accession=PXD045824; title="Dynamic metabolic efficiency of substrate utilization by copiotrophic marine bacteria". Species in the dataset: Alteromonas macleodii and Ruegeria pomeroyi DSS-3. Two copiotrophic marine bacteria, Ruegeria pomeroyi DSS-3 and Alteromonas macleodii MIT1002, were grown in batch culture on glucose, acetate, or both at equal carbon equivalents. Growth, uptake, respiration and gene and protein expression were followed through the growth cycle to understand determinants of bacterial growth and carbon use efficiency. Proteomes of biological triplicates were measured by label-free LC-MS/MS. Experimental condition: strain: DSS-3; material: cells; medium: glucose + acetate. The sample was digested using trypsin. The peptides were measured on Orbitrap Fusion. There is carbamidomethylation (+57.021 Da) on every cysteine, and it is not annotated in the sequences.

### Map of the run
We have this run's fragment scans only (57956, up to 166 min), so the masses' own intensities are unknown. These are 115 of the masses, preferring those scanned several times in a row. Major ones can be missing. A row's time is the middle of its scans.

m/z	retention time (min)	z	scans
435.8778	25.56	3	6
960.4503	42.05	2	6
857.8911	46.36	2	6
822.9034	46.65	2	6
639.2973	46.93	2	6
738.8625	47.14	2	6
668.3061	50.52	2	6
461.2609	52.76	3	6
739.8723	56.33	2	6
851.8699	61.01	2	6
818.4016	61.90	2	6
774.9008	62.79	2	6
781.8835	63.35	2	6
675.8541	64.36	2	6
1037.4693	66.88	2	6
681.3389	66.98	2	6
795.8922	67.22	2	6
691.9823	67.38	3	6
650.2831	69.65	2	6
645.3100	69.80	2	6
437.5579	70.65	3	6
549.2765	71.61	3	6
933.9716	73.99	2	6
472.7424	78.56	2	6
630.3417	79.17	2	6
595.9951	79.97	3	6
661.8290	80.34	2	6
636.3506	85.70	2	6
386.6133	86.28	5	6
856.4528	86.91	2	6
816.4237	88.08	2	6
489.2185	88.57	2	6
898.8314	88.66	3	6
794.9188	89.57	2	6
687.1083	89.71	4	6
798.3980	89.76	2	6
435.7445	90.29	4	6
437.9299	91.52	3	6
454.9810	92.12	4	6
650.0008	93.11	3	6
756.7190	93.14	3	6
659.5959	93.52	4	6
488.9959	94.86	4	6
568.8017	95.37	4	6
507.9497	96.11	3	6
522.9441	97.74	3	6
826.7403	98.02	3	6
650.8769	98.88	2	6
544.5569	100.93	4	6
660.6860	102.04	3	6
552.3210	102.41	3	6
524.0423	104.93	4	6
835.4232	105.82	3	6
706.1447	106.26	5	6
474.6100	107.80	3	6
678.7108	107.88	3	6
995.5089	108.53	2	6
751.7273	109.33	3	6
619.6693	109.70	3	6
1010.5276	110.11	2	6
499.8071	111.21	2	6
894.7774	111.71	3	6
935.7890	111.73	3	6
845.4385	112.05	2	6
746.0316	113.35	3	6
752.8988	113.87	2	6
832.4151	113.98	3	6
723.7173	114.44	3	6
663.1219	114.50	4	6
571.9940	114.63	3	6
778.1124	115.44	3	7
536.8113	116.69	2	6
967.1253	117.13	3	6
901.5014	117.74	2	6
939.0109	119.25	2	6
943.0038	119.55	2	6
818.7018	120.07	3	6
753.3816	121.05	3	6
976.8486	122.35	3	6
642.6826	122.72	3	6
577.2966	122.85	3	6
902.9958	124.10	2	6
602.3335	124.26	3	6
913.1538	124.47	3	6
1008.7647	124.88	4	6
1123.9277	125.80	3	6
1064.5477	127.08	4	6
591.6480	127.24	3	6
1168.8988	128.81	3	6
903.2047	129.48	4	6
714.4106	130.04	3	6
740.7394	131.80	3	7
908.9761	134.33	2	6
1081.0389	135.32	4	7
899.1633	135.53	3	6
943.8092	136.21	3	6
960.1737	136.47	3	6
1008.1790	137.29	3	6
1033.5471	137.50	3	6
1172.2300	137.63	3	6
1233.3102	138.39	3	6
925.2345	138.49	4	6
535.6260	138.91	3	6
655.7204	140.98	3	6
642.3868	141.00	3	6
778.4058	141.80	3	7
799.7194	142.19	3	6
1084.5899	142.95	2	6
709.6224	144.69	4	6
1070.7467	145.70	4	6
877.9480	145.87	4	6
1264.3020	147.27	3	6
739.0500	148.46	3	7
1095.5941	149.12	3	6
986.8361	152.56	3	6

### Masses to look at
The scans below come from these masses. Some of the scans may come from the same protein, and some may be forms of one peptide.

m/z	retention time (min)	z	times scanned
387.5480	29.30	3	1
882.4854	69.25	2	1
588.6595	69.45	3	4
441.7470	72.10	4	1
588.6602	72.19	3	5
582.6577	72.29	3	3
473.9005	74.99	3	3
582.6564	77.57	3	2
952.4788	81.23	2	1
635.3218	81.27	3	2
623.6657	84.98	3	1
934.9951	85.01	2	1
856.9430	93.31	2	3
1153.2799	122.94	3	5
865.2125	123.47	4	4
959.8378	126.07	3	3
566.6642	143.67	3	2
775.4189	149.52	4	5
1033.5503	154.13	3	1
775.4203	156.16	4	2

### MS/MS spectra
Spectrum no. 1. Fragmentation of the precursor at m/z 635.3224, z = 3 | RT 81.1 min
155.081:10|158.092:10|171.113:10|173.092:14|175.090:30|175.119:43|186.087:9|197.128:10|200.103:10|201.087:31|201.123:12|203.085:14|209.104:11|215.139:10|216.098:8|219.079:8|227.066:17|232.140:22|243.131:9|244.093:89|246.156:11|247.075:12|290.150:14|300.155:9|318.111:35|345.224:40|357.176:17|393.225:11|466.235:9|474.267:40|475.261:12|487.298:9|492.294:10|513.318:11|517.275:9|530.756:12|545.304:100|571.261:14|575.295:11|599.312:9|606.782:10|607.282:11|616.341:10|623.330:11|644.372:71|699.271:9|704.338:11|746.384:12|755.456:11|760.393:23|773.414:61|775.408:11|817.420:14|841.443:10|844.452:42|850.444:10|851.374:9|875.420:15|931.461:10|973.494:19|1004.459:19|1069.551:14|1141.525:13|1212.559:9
Best candidate: DQIKNFGQEAEVAEIGR 99%
From: ATP synthase subunit alpha (atpA, Q5LNN9)
Explained peaks:
y1: 175.12
y2: 232.14
y3: 345.22
y4: 474.27
y5: 545.30
y6: 644.37
y7: 773.41
y8: 844.45
y9: 973.49
b2: 244.09
b3: 357.18
b5: 599.31
b6: 746.38
b8: 931.46
b8++: 466.24
b9++: 530.76
y1-NH3: 158.09
b2-NH3: 227.07
a2: 216.10
int(VA): 171.11
int(EA-CO): 173.09
int(GQ): 186.09
int(EA): 201.09
int(AEV): 300.16
Likely interfering peptide: MADMLEAHEDHMVFAR (3+), giving b2 203.09, y2 246.16, b3 318.11, y3 393.23, y4 492.29, y5 623.33, y6 760.39, y7 875.42, y8 1004.46, y9 1141.53, y10 1212.56

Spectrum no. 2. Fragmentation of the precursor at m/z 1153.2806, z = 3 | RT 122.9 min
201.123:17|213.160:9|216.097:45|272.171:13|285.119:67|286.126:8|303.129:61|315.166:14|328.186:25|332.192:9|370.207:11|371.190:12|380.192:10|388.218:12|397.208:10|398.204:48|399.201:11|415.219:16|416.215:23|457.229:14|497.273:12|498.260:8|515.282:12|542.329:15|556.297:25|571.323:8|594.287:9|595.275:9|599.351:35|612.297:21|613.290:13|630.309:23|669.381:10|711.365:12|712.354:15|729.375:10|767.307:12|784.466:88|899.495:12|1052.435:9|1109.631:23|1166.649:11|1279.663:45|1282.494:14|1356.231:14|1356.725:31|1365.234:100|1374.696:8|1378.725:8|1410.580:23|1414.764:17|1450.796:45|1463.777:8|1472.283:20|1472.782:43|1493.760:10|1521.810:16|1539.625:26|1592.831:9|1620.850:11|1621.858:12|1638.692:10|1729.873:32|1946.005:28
Best candidate: TNSIVDVPQGDELLGRVVDGLGNPIDGKGPINAK 90%
From: ATP synthase subunit alpha (atpA, Q5LNN9)
Explained peaks:
y3: 332.19
y5: 542.33
y6: 599.35
y8: 784.47
y9: 899.50
y11: 1109.63
y15: 1450.80
y23++: 1166.65
y27++: 1365.23
y28++: 1414.76
y29++: 1472.28
y30++: 1521.81
y32++: 1621.86
b2: 216.10
b3: 303.13
b4: 416.22
b5: 515.28
b6: 630.31
b7: 729.38
b32++: 1620.85
y2-NH3: 201.12
y3-NH3: 315.17
y27-H2O++: 1356.23
y27-NH3++: 1356.73
y29-NH3++: 1463.78
b3-H2O: 285.12
b4-H2O: 398.20
b5-H2O: 497.27
b5-NH3: 498.26
b6-H2O: 612.30
b7-H2O: 711.37
b7-NH3: 712.35
a4: 388.22
int(IV): 213.16
int(IVD): 328.19
int(VVDG): 371.19
int(SIVD): 415.22
y29++ M+1: 1472.78

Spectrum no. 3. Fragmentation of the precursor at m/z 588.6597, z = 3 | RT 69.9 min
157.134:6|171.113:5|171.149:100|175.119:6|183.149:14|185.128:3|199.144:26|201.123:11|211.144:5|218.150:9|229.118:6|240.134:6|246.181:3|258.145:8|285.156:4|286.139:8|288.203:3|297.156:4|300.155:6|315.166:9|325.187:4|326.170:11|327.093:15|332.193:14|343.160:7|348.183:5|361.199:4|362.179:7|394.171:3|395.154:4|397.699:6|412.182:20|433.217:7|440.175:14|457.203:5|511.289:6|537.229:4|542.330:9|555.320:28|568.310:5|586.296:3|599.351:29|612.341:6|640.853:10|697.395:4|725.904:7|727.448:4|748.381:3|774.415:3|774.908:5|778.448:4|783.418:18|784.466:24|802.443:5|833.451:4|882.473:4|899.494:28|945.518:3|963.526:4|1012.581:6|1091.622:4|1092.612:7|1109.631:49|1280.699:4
Relative to scan 2, this peptide measures about 1693.86 Da lighter. Shared peaks include that scan's y3, y5, y6, y8, y9 and y11.
Best candidate: VVDGLGNPIDGKGPINAK 99%
From: ATP synthase subunit alpha (atpA, Q5LNN9)
Explained peaks:
y2: 218.15
y3: 332.19
y5: 542.33
y6: 599.35
y7: 727.45
y8: 784.47
y9: 899.49
y10: 1012.58
y11: 1109.63
y11++: 555.32
y12++: 612.34
y13: 1280.70
y13++: 640.85
y14++: 697.40
y15++: 725.90
y16++: 783.42
b2: 199.14
y2-NH3: 201.12
y3-NH3: 315.17
y9-NH3: 882.47
y11-H2O: 1091.62
y11-NH3: 1092.61
y16-H2O++: 774.42
y16-NH3++: 774.91
a2: 171.15
int(GL): 171.11
int(PI-CO): 183.15
int(PI): 211.14
int(ID): 229.12
int(LGN): 285.16
int(DGL): 286.14
int(NPI): 325.19
int(PID): 326.17
int(DGLG): 343.16
int(PIDGK): 511.29
int(PIDGKG): 568.31

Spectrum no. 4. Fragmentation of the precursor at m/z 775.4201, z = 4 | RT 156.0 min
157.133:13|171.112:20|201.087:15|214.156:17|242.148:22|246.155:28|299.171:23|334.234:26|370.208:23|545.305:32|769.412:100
Best candidate: GIQAAEISAILKDQIKNFGQEAEVAEIGR 60%
From: ATP synthase subunit alpha (atpA, Q5LNN9), if the peptide is right
Explained peaks:
y5: 545.31
b2: 171.11
b3: 299.17
b4: 370.21

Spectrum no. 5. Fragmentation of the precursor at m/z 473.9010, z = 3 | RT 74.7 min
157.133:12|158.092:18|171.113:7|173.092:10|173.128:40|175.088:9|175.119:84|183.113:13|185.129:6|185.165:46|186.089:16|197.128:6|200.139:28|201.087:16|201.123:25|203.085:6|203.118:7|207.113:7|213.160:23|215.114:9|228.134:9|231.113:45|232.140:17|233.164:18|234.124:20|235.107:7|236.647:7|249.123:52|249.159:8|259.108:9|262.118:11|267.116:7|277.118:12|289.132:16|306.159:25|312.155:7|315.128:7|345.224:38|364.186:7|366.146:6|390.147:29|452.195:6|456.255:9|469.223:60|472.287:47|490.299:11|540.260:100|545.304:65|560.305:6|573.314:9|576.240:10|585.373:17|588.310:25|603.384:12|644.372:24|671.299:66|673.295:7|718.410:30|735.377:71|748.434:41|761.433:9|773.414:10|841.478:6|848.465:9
Compared with scan 1, this peptide measures about 484.26 Da lighter. Shared peaks include scan 1's y1, y2, y3, y5, y6 and y7. Moved by the same mass: that scan's b6 to 262.12 (b2 here).
Best candidate: NFGQEAEVAEIGR 99%
From: ATP synthase subunit alpha (atpA, Q5LNN9)
Explained peaks:
y1: 175.12
y2: 232.14
y3: 345.22
y5: 545.30
y6: 644.37
y7: 773.41
b2: 262.12
b5: 576.24
y1-NH3: 158.09
y2-NH3: 215.11
y4-H2O: 456.26
a2: 234.12
int(GQE): 315.13
Likely interfering peptide: SLYLPVTR (2+), giving b2 201.12, b3 364.19, y4 472.29, y5 585.37, y6 748.43

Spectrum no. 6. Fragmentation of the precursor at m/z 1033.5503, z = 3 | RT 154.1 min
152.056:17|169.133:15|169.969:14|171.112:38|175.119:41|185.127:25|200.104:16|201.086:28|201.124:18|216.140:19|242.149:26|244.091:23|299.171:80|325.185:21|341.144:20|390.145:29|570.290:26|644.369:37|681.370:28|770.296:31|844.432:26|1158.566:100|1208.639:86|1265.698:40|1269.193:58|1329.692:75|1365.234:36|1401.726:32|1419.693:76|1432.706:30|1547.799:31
Best candidate: GIQAAEISAILKDQIKNFGQEAEVAEIGR 90%
From: ATP synthase subunit alpha (atpA, Q5LNN9)
Explained peaks:
y1: 175.12
y6: 644.37
y11: 1158.57
y13: 1419.69
y14: 1547.80
y22++: 1208.64
y24++: 1329.69
y25++: 1365.23
b2: 171.11
b3: 299.17
b6: 570.29
int(AI): 185.13
int(QA): 200.10
int(AE): 201.09
int(IS): 201.12
int(IQ): 242.15
int(DQ): 244.09

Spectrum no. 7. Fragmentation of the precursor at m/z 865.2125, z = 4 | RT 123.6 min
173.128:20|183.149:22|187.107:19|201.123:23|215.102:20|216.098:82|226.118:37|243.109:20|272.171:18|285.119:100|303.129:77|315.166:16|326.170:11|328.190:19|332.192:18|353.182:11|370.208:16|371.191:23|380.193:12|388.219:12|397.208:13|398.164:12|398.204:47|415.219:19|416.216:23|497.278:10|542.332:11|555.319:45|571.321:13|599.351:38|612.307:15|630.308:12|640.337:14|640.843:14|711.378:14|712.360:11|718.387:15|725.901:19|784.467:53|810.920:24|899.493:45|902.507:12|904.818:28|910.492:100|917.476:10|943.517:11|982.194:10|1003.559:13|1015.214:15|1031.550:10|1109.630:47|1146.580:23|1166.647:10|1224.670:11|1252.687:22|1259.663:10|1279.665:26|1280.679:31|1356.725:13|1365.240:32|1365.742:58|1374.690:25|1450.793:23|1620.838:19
Same neutral mass as scan 2, at another charge. The peaks in common include scan 2's y5, y6, y8, y9, y11, y15, y23++ and y27++.
Best candidate: TNSIVDVPQGDELLGRVVDGLGNPIDGKGPINAK 90%
From: ATP synthase subunit alpha (atpA, Q5LNN9)
Explained peaks:
y3: 332.19
y5: 542.33
y6: 599.35
y8: 784.47
y9: 899.49
y11: 1109.63
y11++: 555.32
y13: 1280.68
y13++: 640.84
y15: 1450.79
y15++: 725.90
y23++: 1166.65
y25++: 1252.69
y27++: 1365.24
y27+++: 910.49
y28+++: 943.52
b2: 216.10
b3: 303.13
b4: 416.22
b6: 630.31
b32++: 1620.84
y2-NH3: 201.12
y3-NH3: 315.17
y27-NH3++: 1356.73
b3-H2O: 285.12
b4-H2O: 398.20
b5-H2O: 497.28
b6-H2O: 612.31
b7-H2O: 711.38
b7-NH3: 712.36
a4: 388.22
int(VD-CO): 187.11
int(VD): 215.10
int(PQ): 226.12
int(PID): 326.17
int(VVDG): 371.19
int(PQGD): 398.16
int(SIVD): 415.22
y27++ M+1: 1365.74
Likely interfering peptide: AGNIDLDEALFGLEPR (2+), giving b3 243.11, y2 272.17, y5 571.32, y6 718.39, y8 902.51, y9 1031.55, y10 1146.58, y11 1259.66, y12 1374.69

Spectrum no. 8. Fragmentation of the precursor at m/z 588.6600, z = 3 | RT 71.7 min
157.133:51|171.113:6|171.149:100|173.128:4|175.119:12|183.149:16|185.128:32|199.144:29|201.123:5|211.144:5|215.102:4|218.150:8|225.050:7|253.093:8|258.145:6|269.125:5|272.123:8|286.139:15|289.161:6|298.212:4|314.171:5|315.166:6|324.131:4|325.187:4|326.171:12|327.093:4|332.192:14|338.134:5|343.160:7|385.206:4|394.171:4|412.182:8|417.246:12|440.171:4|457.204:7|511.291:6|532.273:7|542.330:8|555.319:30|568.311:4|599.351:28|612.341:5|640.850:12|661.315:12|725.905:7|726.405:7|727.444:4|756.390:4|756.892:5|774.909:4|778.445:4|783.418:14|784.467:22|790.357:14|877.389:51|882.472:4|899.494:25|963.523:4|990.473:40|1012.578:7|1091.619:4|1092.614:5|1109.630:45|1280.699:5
Same precursor as scan 3, but 2 min later. Shared peaks include that scan's y10, y11, y11++, y12++, y13, y13++, y15++ and y16++.
Best candidate: VVDGLGNPIDGKGPINAK 99%
From: ATP synthase subunit alpha (atpA, Q5LNN9)
Explained peaks:
y2: 218.15
y3: 332.19
y5: 542.33
y6: 599.35
y7: 727.44
y8: 784.47
y9: 899.49
y10: 1012.58
y11: 1109.63
y11++: 555.32
y12++: 612.34
y13: 1280.70
y13++: 640.85
y15++: 725.91
y16++: 783.42
b2: 199.14
b3: 314.17
y2-NH3: 201.12
y3-NH3: 315.17
y9-NH3: 882.47
y11-H2O: 1091.62
y11-NH3: 1092.61
y16-NH3++: 774.91
a2: 171.15
int(GL): 171.11
int(PI-CO): 183.15
int(PI): 211.14
int(VD): 215.10
int(GNP): 269.13
int(VDG): 272.12
int(DGL): 286.14
int(NPI): 325.19
int(PID): 326.17
int(DGLG): 343.16
int(VDGL): 385.21
int(PIDGK): 511.29
int(PIDGKG): 568.31
y15++ M+1: 726.41
Likely interfering peptide: AILSEEDLER (2+), giving y1 175.12, b2 185.13, b3 298.21, y3 417.25, y4 532.27, y5 661.32, y6 790.36, y7 877.39, y8 990.47

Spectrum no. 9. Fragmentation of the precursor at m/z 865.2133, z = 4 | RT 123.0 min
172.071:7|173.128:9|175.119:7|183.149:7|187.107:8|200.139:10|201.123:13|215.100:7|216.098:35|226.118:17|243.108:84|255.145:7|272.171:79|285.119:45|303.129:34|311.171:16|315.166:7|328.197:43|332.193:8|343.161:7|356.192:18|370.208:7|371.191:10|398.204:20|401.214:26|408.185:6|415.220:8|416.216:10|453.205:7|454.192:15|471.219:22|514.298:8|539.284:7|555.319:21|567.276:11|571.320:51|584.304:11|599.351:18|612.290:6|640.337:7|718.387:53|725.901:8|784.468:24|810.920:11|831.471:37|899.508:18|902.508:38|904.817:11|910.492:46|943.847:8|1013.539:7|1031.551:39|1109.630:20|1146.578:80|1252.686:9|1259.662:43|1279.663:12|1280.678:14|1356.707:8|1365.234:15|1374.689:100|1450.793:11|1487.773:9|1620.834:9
The same precursor as scan 7. The peaks in common include scan 7's y8, y11, y11++, y15, y15++, y25++, y27++ and y27+++.
Best candidate: TNSIVDVPQGDELLGRVVDGLGNPIDGKGPINAK 90%
From: ATP synthase subunit alpha (atpA, Q5LNN9)
Explained peaks:
y3: 332.19
y6: 599.35
y8: 784.47
y11: 1109.63
y11++: 555.32
y15: 1450.79
y15++: 725.90
y25++: 1252.69
y27++: 1365.23
y27+++: 910.49
b2: 216.10
b3: 303.13
b4: 416.22
b32++: 1620.83
y2-H2O: 200.14
y2-NH3: 201.12
y3-NH3: 315.17
y27-NH3++: 1356.71
b3-H2O: 285.12
b4-H2O: 398.20
b6-H2O: 612.29
int(DGLG): 343.16
int(VVDG): 371.19
int(SIVD): 415.22
Likely interfering peptide: AGNIDLDEALFGLEPR (2+), giving y1 175.12, b3 243.11, y2 272.17, b4 356.19, y3 401.21, b5 471.22, y4 514.30, y5 571.32, b6 584.30, y6 718.39, y7 831.47, y8 902.51, y9 1031.55, y10 1146.58, y11 1259.66, y12 1374.69, y13 1487.77

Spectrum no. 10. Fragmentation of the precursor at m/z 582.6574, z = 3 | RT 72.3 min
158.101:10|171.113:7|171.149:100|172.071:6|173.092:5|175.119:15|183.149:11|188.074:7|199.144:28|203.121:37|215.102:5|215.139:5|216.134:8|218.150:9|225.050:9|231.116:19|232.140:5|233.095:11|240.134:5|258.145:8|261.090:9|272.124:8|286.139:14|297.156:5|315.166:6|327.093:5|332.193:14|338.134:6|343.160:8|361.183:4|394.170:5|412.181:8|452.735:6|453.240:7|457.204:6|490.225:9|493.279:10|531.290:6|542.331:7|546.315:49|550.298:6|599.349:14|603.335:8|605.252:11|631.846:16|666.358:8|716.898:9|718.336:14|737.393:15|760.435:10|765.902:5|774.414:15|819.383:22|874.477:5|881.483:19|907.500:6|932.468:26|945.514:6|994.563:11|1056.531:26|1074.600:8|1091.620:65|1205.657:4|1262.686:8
Against scan 3, the neutral mass is about 18.01 Da lighter. The peaks in common include scan 3's b2, y2, y3, y5 and y6. Shifted by that mass, divided by the ion's charge: that scan's y9 to 881.48, y10 to 994.56, y11 to 1091.62, y11++ to 546.32, y12++ to 603.34.
Best candidate: VVDGLGNPID[-18.0106]GKGPINAK 90%
From: ATP synthase subunit alpha (atpA, Q5LNN9)
Explained peaks:
y2: 218.15
y3: 332.19
y5: 542.33
y6: 599.35
y9: 881.48
y10: 994.56
y11: 1091.62
y11++: 546.32
y12: 1205.66
y12++: 603.34
y13: 1262.69
y13++: 631.85
y15++: 716.90
y16++: 774.41
b2: 199.14
y3-NH3: 315.17
y11-NH3: 1074.60
y16-NH3++: 765.90
a2: 171.15
int(GL): 171.11
int(GN): 172.07
int(VD): 215.10
int(VDG): 272.12
int(DGL): 286.14
int(DGLG): 343.16
int(PID[-18.0106]GK): 493.28
int(PID[-18.0106]GKG): 550.30

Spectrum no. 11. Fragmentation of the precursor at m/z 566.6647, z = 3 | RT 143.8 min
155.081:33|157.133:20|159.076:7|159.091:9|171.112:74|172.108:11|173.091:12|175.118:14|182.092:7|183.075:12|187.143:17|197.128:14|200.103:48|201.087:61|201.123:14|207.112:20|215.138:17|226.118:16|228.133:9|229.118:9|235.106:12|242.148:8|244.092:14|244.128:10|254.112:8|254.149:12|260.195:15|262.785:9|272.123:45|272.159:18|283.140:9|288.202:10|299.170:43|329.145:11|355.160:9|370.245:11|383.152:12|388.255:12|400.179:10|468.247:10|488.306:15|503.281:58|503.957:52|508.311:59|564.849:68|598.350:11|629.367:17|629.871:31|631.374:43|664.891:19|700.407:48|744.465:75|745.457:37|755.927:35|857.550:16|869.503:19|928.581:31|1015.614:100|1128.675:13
Compared with scan 6, this peptide measures about 1400.66 Da lighter. Shared peaks include that scan's b2 and b3. Shifted by that mass, divided by the ion's charge: that scan's y22++ to 508.31 (y9++ here), y24++ to 629.37 (y11++ here), y25++ to 664.89 (y12++ here).
Best candidate: GIQAAEISAILKDQIK 99%
From: ATP synthase subunit alpha (atpA, Q5LNN9)
Explained peaks:
y2: 260.20
y3: 388.26
y4: 503.28
y5: 631.37
y6: 744.47
y7: 857.55
y8: 928.58
y9: 1015.61
y9++: 508.31
y10++: 564.85
y11++: 629.37
y12++: 664.89
y13++: 700.41
b2: 171.11
b3: 299.17
b12++: 598.35
y3-H2O: 370.25
y14-NH3++: 755.93
int(SA): 159.08
int(QA-CO): 172.11
int(AE-CO): 173.09
int(AE-H2O): 183.08
int(QA): 200.10
int(AE): 201.09
int(IS): 201.12
int(IQ): 242.15
int(DQ): 244.09
int(KD): 244.13
int(AAE-H2O): 254.11
int(ISA-H2O): 254.15
int(AAE): 272.12
int(ISA): 272.16
int(QAAE): 400.18

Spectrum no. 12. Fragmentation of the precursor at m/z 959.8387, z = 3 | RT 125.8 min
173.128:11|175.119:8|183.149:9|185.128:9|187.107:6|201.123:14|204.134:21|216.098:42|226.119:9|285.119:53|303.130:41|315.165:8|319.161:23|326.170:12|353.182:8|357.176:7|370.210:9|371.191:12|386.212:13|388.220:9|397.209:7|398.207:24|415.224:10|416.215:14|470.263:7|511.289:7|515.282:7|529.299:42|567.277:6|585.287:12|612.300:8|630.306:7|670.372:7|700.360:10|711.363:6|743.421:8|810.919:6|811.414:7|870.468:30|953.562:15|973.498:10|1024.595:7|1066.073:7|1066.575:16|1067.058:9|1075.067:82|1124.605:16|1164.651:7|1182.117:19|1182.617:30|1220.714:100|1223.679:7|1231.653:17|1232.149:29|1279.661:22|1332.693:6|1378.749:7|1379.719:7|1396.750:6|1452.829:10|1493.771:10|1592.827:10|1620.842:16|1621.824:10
Against scan 2, the neutral mass is about 580.33 Da lighter. The peaks in common include that scan's b2, b3, b4, b5 and b6. Moved by the same mass, divided by the ion's charge: that scan's y8 to 204.13 (y2 here), y9 to 319.16 (y3 here), y11 to 529.30 (y5 here), y15 to 870.47 (y9 here), y27++ to 1075.07 (y21++ here).
Best candidate: TNSIVDVPQGDELLGRVVDGLGNPIDGK 90%
From: ATP synthase subunit alpha (atpA, Q5LNN9)
Explained peaks:
y2: 204.13
y3: 319.16
y5: 529.30
y7: 700.36
y9: 870.47
y13++: 670.37
y14: 1396.75
y21++: 1075.07
y22++: 1124.61
y23++: 1182.12
y24++: 1231.65
b2: 216.10
b3: 303.13
b4: 416.22
b5: 515.28
b6: 630.31
y2-NH3: 187.11
y4-NH3: 415.22
y5-H2O: 511.29
y14-H2O: 1378.75
y14-NH3: 1379.72
y21-H2O++: 1066.07
b3-H2O: 285.12
b4-H2O: 398.21
b6-H2O: 612.30
b7-H2O: 711.36
a4: 388.22
int(SI-CO): 173.13
int(SI): 201.12
int(PQ): 226.12
int(NSI): 315.17
int(PID): 326.17
int(VVDG): 371.19
y21-H2O++ M+1: 1066.58
y23++ M+1: 1182.62
y24++ M+1: 1232.15

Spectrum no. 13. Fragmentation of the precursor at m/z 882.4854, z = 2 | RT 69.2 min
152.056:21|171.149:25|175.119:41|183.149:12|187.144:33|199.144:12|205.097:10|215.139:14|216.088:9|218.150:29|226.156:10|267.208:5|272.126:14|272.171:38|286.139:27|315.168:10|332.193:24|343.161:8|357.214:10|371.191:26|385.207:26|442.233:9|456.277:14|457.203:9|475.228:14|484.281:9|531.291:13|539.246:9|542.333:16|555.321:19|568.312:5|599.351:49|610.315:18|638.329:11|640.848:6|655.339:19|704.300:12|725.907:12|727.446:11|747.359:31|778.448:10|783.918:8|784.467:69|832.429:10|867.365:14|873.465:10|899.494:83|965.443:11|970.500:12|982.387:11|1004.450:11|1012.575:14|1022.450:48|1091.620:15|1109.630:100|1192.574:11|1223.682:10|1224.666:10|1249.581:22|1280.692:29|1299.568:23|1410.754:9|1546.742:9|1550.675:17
The same neutral mass as scan 3, at another charge. The peaks in common include that scan's y8, y9, y10, y11, y11++, y13, y13++ and y15++.
Best candidate: VVDGLGNPIDGKGPINAK 99%
From: ATP synthase subunit alpha (atpA, Q5LNN9)
Explained peaks:
y2: 218.15
y3: 332.19
y5: 542.33
y6: 599.35
y7: 727.45
y8: 784.47
y9: 899.49
y10: 1012.58
y11: 1109.63
y11++: 555.32
y12: 1223.68
y13: 1280.69
y13++: 640.85
y15++: 725.91
b2: 199.14
b4: 371.19
b5: 484.28
b7: 655.34
y3-NH3: 315.17
y11-H2O: 1091.62
a2: 171.15
prec-H2O++: 873.47
int(VDG): 272.13
int(DGL): 286.14
int(DGLG): 343.16
int(VDGL): 385.21
int(PIDGKG): 568.31

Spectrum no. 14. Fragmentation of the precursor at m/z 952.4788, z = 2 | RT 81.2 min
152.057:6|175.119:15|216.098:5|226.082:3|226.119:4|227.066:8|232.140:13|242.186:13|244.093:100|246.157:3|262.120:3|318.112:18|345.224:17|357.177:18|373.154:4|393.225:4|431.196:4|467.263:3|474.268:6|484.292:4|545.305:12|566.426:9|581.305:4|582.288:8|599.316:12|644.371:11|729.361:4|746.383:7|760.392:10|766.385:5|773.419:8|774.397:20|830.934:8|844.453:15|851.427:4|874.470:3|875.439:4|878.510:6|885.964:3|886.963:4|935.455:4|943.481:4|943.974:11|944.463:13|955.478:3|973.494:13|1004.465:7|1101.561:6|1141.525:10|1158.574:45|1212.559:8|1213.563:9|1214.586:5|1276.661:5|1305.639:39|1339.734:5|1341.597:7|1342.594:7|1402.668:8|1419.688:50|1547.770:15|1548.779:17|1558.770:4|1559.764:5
The same neutral mass as scan 1, in a different charge state and at about the same time. The peaks in common include that scan's y2, y3, y4, y5, y6, y7, y8 and y9.
Best candidate: DQIKNFGQEAEVAEIGR 99%
From: ATP synthase subunit alpha (atpA, Q5LNN9)
Explained peaks:
y1: 175.12
y2: 232.14
y3: 345.22
y4: 474.27
y5: 545.31
y6: 644.37
y7: 773.42
y8: 844.45
y9: 973.49
y10: 1101.56
y11: 1158.57
y12: 1305.64
y13: 1419.69
y14: 1547.77
y14++: 774.40
y15++: 830.93
b2: 244.09
b3: 357.18
b5: 599.32
b6: 746.38
y9-H2O: 955.48
y13-NH3: 1402.67
y16-H2O++: 885.96
b2-H2O: 226.08
b2-NH3: 227.07
b4-H2O: 467.26
b5-H2O: 581.31
b5-NH3: 582.29
b6-NH3: 729.36
a2: 216.10
prec-H2O++: 943.48
int(IK): 242.19
int(NF): 262.12
y14 M+1: 1548.78

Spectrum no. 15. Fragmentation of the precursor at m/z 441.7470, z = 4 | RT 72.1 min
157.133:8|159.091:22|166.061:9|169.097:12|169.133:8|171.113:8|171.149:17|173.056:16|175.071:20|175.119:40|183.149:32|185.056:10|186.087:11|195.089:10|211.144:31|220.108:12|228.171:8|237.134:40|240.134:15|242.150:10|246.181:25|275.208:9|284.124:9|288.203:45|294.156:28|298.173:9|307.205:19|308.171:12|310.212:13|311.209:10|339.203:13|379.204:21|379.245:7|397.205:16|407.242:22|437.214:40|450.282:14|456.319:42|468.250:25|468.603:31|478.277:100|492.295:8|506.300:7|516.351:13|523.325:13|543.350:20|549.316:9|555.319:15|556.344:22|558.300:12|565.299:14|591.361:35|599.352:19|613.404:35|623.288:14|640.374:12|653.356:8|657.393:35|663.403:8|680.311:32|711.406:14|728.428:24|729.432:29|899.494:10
The same neutral mass as scan 8, at another charge and at about the same time. The peaks in common include that scan's y6, y9 and y11++.
Best candidate: VVDGLGNPIDGKGPINAK 60%
From: ATP synthase subunit alpha (atpA, Q5LNN9), if the peptide is right
Explained peaks:
y6: 599.35
y9: 899.49
y11++: 555.32
a2: 171.15
Likely interfering peptide: VHGLAIANSPLVK (3+), giving b2 237.13, y2 246.18, b3 294.16, b4 407.24, y4 456.32, b5 478.28, y5 543.35, b6 591.36, y6 657.39, y7 728.43

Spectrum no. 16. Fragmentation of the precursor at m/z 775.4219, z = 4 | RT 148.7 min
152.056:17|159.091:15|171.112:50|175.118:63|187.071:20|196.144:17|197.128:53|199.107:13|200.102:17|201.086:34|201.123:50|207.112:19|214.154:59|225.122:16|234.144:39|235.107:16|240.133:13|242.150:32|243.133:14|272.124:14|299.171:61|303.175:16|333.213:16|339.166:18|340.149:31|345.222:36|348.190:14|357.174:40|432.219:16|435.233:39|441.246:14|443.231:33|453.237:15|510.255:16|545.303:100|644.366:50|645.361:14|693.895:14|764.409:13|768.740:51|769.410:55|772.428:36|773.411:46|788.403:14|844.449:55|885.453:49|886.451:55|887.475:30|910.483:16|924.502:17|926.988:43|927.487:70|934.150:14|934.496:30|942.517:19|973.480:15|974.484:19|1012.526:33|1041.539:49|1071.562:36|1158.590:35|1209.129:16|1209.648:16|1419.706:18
The same neutral mass as scan 6, at another charge, but 5 min earlier. Shared peaks include that scan's b2, b3, y1, y6, y11 and y13.
Best candidate: GIQAAEISAILKDQIKNFGQEAEVAEIGR 90%
From: ATP synthase subunit alpha (atpA, Q5LNN9)
Explained peaks:
y1: 175.12
y3: 345.22
y5: 545.30
y6: 644.37
y7: 773.41
y8: 844.45
y9: 973.48
y11: 1158.59
y13: 1419.71
y25+++: 910.48
y26+++: 934.15
b2: 171.11
b3: 299.17
b5: 441.25
y16-NH3++: 886.45
int(AAE): 272.12
int(DQI): 357.17

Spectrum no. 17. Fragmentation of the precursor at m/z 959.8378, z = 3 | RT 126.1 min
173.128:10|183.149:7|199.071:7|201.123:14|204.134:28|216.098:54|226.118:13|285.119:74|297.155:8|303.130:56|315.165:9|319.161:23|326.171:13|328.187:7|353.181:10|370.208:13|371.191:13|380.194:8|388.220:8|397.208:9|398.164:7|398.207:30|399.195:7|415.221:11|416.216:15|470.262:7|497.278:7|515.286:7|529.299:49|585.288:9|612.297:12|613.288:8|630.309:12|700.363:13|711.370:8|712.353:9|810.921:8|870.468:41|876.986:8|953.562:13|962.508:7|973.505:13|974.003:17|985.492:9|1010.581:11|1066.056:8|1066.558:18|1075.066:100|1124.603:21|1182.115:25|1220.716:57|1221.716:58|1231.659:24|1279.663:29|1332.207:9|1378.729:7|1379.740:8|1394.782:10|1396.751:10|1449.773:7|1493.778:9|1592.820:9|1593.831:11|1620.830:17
Same precursor as scan 12 and at about the same time. The peaks in common include scan 12's y5, y7, y9, y14, y21++, y22++, y23++ and y24++.
Best candidate: TNSIVDVPQGDELLGRVVDGLGNPIDGK 99%
From: ATP synthase subunit alpha (atpA, Q5LNN9)
Explained peaks:
y2: 204.13
y3: 319.16
y5: 529.30
y7: 700.36
y9: 870.47
y10: 985.49
y14: 1396.75
y19++: 962.51
y21++: 1075.07
y22++: 1124.60
y23++: 1182.12
y24++: 1231.66
b2: 216.10
b3: 303.13
b4: 416.22
b5: 515.29
b6: 630.31
y4-NH3: 415.22
y11-H2O: 1066.56
y14-H2O: 1378.73
y14-NH3: 1379.74
y21-H2O++: 1066.06
y25-NH3++: 1279.66
b2-NH3: 199.07
b3-H2O: 285.12
b4-H2O: 398.21
b5-H2O: 497.28
b6-H2O: 612.30
b6-NH3: 613.29
b7-H2O: 711.37
b7-NH3: 712.35
a4: 388.22
int(SI-CO): 173.13
int(SI): 201.12
int(PQ): 226.12
int(NSI-H2O): 297.16
int(NSI): 315.17
int(PID): 326.17
int(IVD): 328.19
int(VVDG): 371.19
int(PQGD): 398.16

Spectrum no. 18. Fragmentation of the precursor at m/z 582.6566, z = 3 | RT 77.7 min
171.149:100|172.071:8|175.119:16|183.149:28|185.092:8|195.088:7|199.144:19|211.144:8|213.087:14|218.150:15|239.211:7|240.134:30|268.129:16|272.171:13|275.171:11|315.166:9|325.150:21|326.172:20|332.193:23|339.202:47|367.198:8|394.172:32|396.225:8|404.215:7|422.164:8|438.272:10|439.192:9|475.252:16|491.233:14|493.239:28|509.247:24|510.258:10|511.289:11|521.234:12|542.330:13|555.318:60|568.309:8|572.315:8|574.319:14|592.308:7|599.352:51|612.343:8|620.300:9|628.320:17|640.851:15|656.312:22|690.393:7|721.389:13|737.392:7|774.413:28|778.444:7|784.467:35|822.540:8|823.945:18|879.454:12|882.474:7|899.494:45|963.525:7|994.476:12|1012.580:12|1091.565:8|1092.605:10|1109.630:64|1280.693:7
The same precursor as scan 10, but 5 min later. A modification may sit on another residue here, which would move the fragments between the two sites. Recurring here: scan 10's b2, y2, y3, y5, y6 and y16++.
Best candidate: VVD[-18.0106]GLGNPIDGKGPINAK 85%
From: ATP synthase subunit alpha (atpA, Q5LNN9)
Explained peaks:
y2: 218.15
y3: 332.19
y5: 542.33
y6: 599.35
y8: 784.47
y9: 899.49
y10: 1012.58
y11: 1109.63
y11++: 555.32
y12++: 612.34
y13: 1280.69
y13++: 640.85
y16++: 774.41
y17++: 823.95
b2: 199.14
y3-NH3: 315.17
y9-NH3: 882.47
y11-NH3: 1092.61
b7-NH3: 620.30
a2: 171.15
int(GN): 172.07
int(PI-CO): 183.15
int(PI): 211.14
int(D[-18.0106]GL): 268.13
int(D[-18.0106]GLG): 325.15
int(PID): 326.17
int(VD[-18.0106]GL): 367.20
int(PINA): 396.23
int(PIDGK): 511.29
int(PIDGKG): 568.31

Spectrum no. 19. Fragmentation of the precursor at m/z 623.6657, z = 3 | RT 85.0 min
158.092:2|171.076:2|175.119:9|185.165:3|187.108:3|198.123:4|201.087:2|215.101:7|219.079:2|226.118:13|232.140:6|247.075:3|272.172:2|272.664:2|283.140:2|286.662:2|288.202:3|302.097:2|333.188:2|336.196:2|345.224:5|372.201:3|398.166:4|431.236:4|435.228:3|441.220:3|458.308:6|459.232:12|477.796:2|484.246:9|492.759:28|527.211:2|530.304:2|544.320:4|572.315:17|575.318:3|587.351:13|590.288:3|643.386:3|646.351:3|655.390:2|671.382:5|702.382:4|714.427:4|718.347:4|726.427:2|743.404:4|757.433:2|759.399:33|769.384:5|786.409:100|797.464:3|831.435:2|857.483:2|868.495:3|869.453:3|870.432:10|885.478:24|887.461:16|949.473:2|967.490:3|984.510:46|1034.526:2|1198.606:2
Best candidate: RTNSIVDVPQGDELLGR 99%
From: ATP synthase subunit alpha (atpA, Q5LNN9)
Explained peaks:
y1: 175.12
y2: 232.14
y3: 345.22
y4: 458.31
y5: 587.35
y6: 702.38
y7: 759.40
y8: 887.46
y9: 984.51
y9++: 492.76
y11: 1198.61
b3: 372.20
b4: 459.23
b5: 572.32
b5++: 286.66
b6: 671.38
b6++: 336.20
b7: 786.41
b8: 885.48
y1-NH3: 158.09
y8-H2O: 869.45
y8-NH3: 870.43
y8-H2O++: 435.23
y9-NH3: 967.49
y9-NH3++: 484.25
b4-H2O: 441.22
b7-NH3: 769.38
a4: 431.24
a5: 544.32
a6: 643.39
a8: 857.48
int(VD-CO): 187.11
int(PQ-CO): 198.12
int(VD): 215.10
int(PQ): 226.12
int(PQG): 283.14
int(GDE): 302.10
int(PQGD): 398.17
int(PQGDE): 527.21

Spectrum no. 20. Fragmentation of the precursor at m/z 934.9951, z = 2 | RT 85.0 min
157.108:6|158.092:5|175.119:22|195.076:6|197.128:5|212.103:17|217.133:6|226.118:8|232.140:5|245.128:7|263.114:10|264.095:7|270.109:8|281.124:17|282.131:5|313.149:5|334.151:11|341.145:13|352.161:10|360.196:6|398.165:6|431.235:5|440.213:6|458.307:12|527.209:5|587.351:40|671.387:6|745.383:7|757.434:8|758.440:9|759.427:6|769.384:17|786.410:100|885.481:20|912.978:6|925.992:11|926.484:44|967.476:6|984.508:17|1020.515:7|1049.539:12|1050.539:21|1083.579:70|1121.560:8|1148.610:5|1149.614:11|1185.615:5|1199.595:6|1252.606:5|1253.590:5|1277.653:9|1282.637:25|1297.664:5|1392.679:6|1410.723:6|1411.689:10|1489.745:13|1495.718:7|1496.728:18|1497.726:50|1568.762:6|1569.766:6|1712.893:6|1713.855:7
Same neutral mass as scan 19, at another charge and at about the same time. Recurring here: that scan's b6, b7, b8, y1, y2, y4, y5 and y9.
Best candidate: RTNSIVDVPQGDELLGR 99%
From: ATP synthase subunit alpha (atpA, Q5LNN9)
Explained peaks:
y1: 175.12
y2: 232.14
y4: 458.31
y5: 587.35
y9: 984.51
y10: 1083.58
y12: 1297.66
y16: 1712.89
b6: 671.39
b7: 786.41
b8: 885.48
b12: 1282.64
b13: 1411.69
y1-H2O: 157.11
y1-NH3: 158.09
y9-NH3: 967.48
b7-NH3: 769.38
b11-H2O: 1149.61
prec-H2O++: 925.99
prec-NH3++: 926.48
int(VP): 197.13
int(PQ): 226.12
int(PQGD): 398.17
int(DVPQ): 440.21
int(PQGDE): 527.21
Likely interfering peptide: ITYPDGAVYEGGIVAGQR (2+), giving y4 431.24, y8 757.43, y10 1049.54, y11 1148.61

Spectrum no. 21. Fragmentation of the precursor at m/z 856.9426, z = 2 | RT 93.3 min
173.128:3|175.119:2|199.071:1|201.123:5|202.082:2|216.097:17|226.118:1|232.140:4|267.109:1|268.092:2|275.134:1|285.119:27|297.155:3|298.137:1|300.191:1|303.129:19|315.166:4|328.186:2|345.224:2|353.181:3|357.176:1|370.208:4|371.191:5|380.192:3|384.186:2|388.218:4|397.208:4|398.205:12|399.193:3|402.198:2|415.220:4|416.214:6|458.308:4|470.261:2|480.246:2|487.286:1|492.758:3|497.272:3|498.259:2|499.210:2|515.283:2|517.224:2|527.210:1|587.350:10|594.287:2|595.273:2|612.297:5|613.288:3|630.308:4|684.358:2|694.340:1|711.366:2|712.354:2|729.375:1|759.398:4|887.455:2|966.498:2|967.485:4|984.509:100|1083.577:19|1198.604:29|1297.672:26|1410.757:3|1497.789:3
Compared with scan 19, the neutral mass is about 156.10 Da lighter. Shared peaks include scan 19's y3, y4, y5, y7, y8, y9, y9++ and y11. Shifted by that mass: that scan's b3 to 216.10 (b2 here), b4 to 303.13 (b3 here), b5 to 416.21 (b4 here), b6 to 515.28 (b5 here), b7 to 630.31 (b6 here).
Best candidate: TNSIVDVPQGDELLGR 99%
From: ATP synthase subunit alpha (atpA, Q5LNN9)
Explained peaks:
y1: 175.12
y2: 232.14
y3: 345.22
y4: 458.31
y5: 587.35
y7: 759.40
y8: 887.46
y9: 984.51
y9++: 492.76
y10: 1083.58
y11: 1198.60
y12: 1297.67
y13: 1410.76
y14: 1497.79
b2: 216.10
b3: 303.13
b4: 416.21
b5: 515.28
b6: 630.31
b7: 729.38
y9-H2O: 966.50
y9-NH3: 967.49
b2-NH3: 199.07
b3-H2O: 285.12
b4-H2O: 398.21
b5-H2O: 497.27
b5-NH3: 498.26
b6-H2O: 612.30
b6-NH3: 613.29
b7-H2O: 711.37
b7-NH3: 712.35
a3: 275.13
a4: 388.22
a5: 487.29
int(SI-CO): 173.13
int(SI): 201.12
int(NS): 202.08
int(PQ): 226.12
int(NSI-H2O): 297.16
int(SIV): 300.19
int(NSI): 315.17
int(IVD): 328.19
int(SIVD): 415.22
int(PQGDE): 527.21

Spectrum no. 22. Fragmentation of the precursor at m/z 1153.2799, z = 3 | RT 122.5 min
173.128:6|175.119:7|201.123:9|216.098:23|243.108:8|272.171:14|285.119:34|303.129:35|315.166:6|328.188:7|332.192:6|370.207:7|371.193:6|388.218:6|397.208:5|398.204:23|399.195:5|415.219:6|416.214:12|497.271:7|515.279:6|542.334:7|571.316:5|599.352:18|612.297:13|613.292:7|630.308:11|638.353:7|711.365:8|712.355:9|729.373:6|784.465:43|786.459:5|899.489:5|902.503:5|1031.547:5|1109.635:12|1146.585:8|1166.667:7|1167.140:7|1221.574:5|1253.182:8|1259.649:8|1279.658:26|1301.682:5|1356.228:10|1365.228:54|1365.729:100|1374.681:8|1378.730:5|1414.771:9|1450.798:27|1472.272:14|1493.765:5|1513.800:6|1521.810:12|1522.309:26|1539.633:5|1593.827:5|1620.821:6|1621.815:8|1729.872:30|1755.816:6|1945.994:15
Same precursor as scan 2 and at about the same time. Shared peaks include that scan's y9, y11, y15, y23++, y27++, y28++, y29++ and y30++.
Best candidate: TNSIVDVPQGDELLGRVVDGLGNPIDGKGPINAK 90%
From: ATP synthase subunit alpha (atpA, Q5LNN9)
Explained peaks:
y3: 332.19
y5: 542.33
y6: 599.35
y8: 784.47
y9: 899.49
y11: 1109.64
y15: 1450.80
y23++: 1166.67
y27++: 1365.23
y28++: 1414.77
y29++: 1472.27
y30++: 1521.81
b2: 216.10
b3: 303.13
b4: 416.21
b5: 515.28
b6: 630.31
b7: 729.37
b32++: 1620.82
y2-NH3: 201.12
y3-NH3: 315.17
y27-H2O++: 1356.23
b3-H2O: 285.12
b4-H2O: 398.20
b4-NH3: 399.20
b5-H2O: 497.27
b6-H2O: 612.30
b6-NH3: 613.29
b7-H2O: 711.37
b7-NH3: 712.36
a4: 388.22
int(IVD): 328.19
int(VVDG): 371.19
int(SIVD): 415.22
y27++ M+1: 1365.73
y30++ M+1: 1522.31

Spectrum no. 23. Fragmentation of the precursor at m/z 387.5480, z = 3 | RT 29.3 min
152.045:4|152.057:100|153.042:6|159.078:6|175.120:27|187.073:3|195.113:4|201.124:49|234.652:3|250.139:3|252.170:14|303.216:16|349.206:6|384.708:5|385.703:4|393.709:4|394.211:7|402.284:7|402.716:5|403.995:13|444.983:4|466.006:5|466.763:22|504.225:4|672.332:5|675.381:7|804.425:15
Best candidate: DIKEGDTVKR 99%
From: ATP synthase subunit alpha (atpA, Q5LNN9)
Explained peaks:
y1: 175.12
y2: 303.22
y3: 402.28
y4++: 252.17
y6: 675.38
y7: 804.43
y7++: 402.72
y8++: 466.76
y9+++: 349.21
y7-H2O++: 393.71
a2: 201.12
int(EG-CO): 159.08
int(EG): 187.07

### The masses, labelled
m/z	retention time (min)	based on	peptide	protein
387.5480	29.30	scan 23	DIKEGDTVKR	atpA
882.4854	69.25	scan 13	VVDGLGNPIDGKGPINAK	atpA
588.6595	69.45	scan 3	VVDGLGNPIDGKGPINAK	atpA
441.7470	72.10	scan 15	VVDGLGNPIDGKGPINAK (uncertain)	atpA, if the peptide is right
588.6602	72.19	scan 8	VVDGLGNPIDGKGPINAK	atpA
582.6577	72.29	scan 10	VVDGLGNPID[-18.0106]GKGPINAK	atpA
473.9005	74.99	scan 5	NFGQEAEVAEIGR	atpA
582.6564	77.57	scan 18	VVD[-18.0106]GLGNPIDGKGPINAK	atpA
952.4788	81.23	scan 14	DQIKNFGQEAEVAEIGR	atpA
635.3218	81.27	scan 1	DQIKNFGQEAEVAEIGR	atpA
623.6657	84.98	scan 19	RTNSIVDVPQGDELLGR	atpA
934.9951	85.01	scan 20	RTNSIVDVPQGDELLGR	atpA
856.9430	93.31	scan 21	TNSIVDVPQGDELLGR	atpA
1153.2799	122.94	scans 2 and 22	TNSIVDVPQGDELLGRVVDGLGNPIDGKGPINAK	atpA
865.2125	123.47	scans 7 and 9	TNSIVDVPQGDELLGRVVDGLGNPIDGKGPINAK	atpA
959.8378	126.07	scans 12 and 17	TNSIVDVPQGDELLGRVVDGLGNPIDGK	atpA
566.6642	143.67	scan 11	GIQAAEISAILKDQIK	atpA
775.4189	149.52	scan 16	GIQAAEISAILKDQIKNFGQEAEVAEIGR	atpA
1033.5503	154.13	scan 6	GIQAAEISAILKDQIKNFGQEAEVAEIGR	atpA
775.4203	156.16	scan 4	GIQAAEISAILKDQIKNFGQEAEVAEIGR (uncertain)	atpA, if the peptide is right

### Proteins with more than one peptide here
- Scans 1, 2, 3, 5, 6, 7, 8, 9, 10, 11, 12, 13, 14, 16, 17, 18, 19, 20, 21, 22 and 23: 10 peptides of ATP synthase subunit alpha (atpA, Q5LNN9). These scans cover residues 2-30 and 81-124 of its 512 residues. Scans 4 and 15 may belong here too.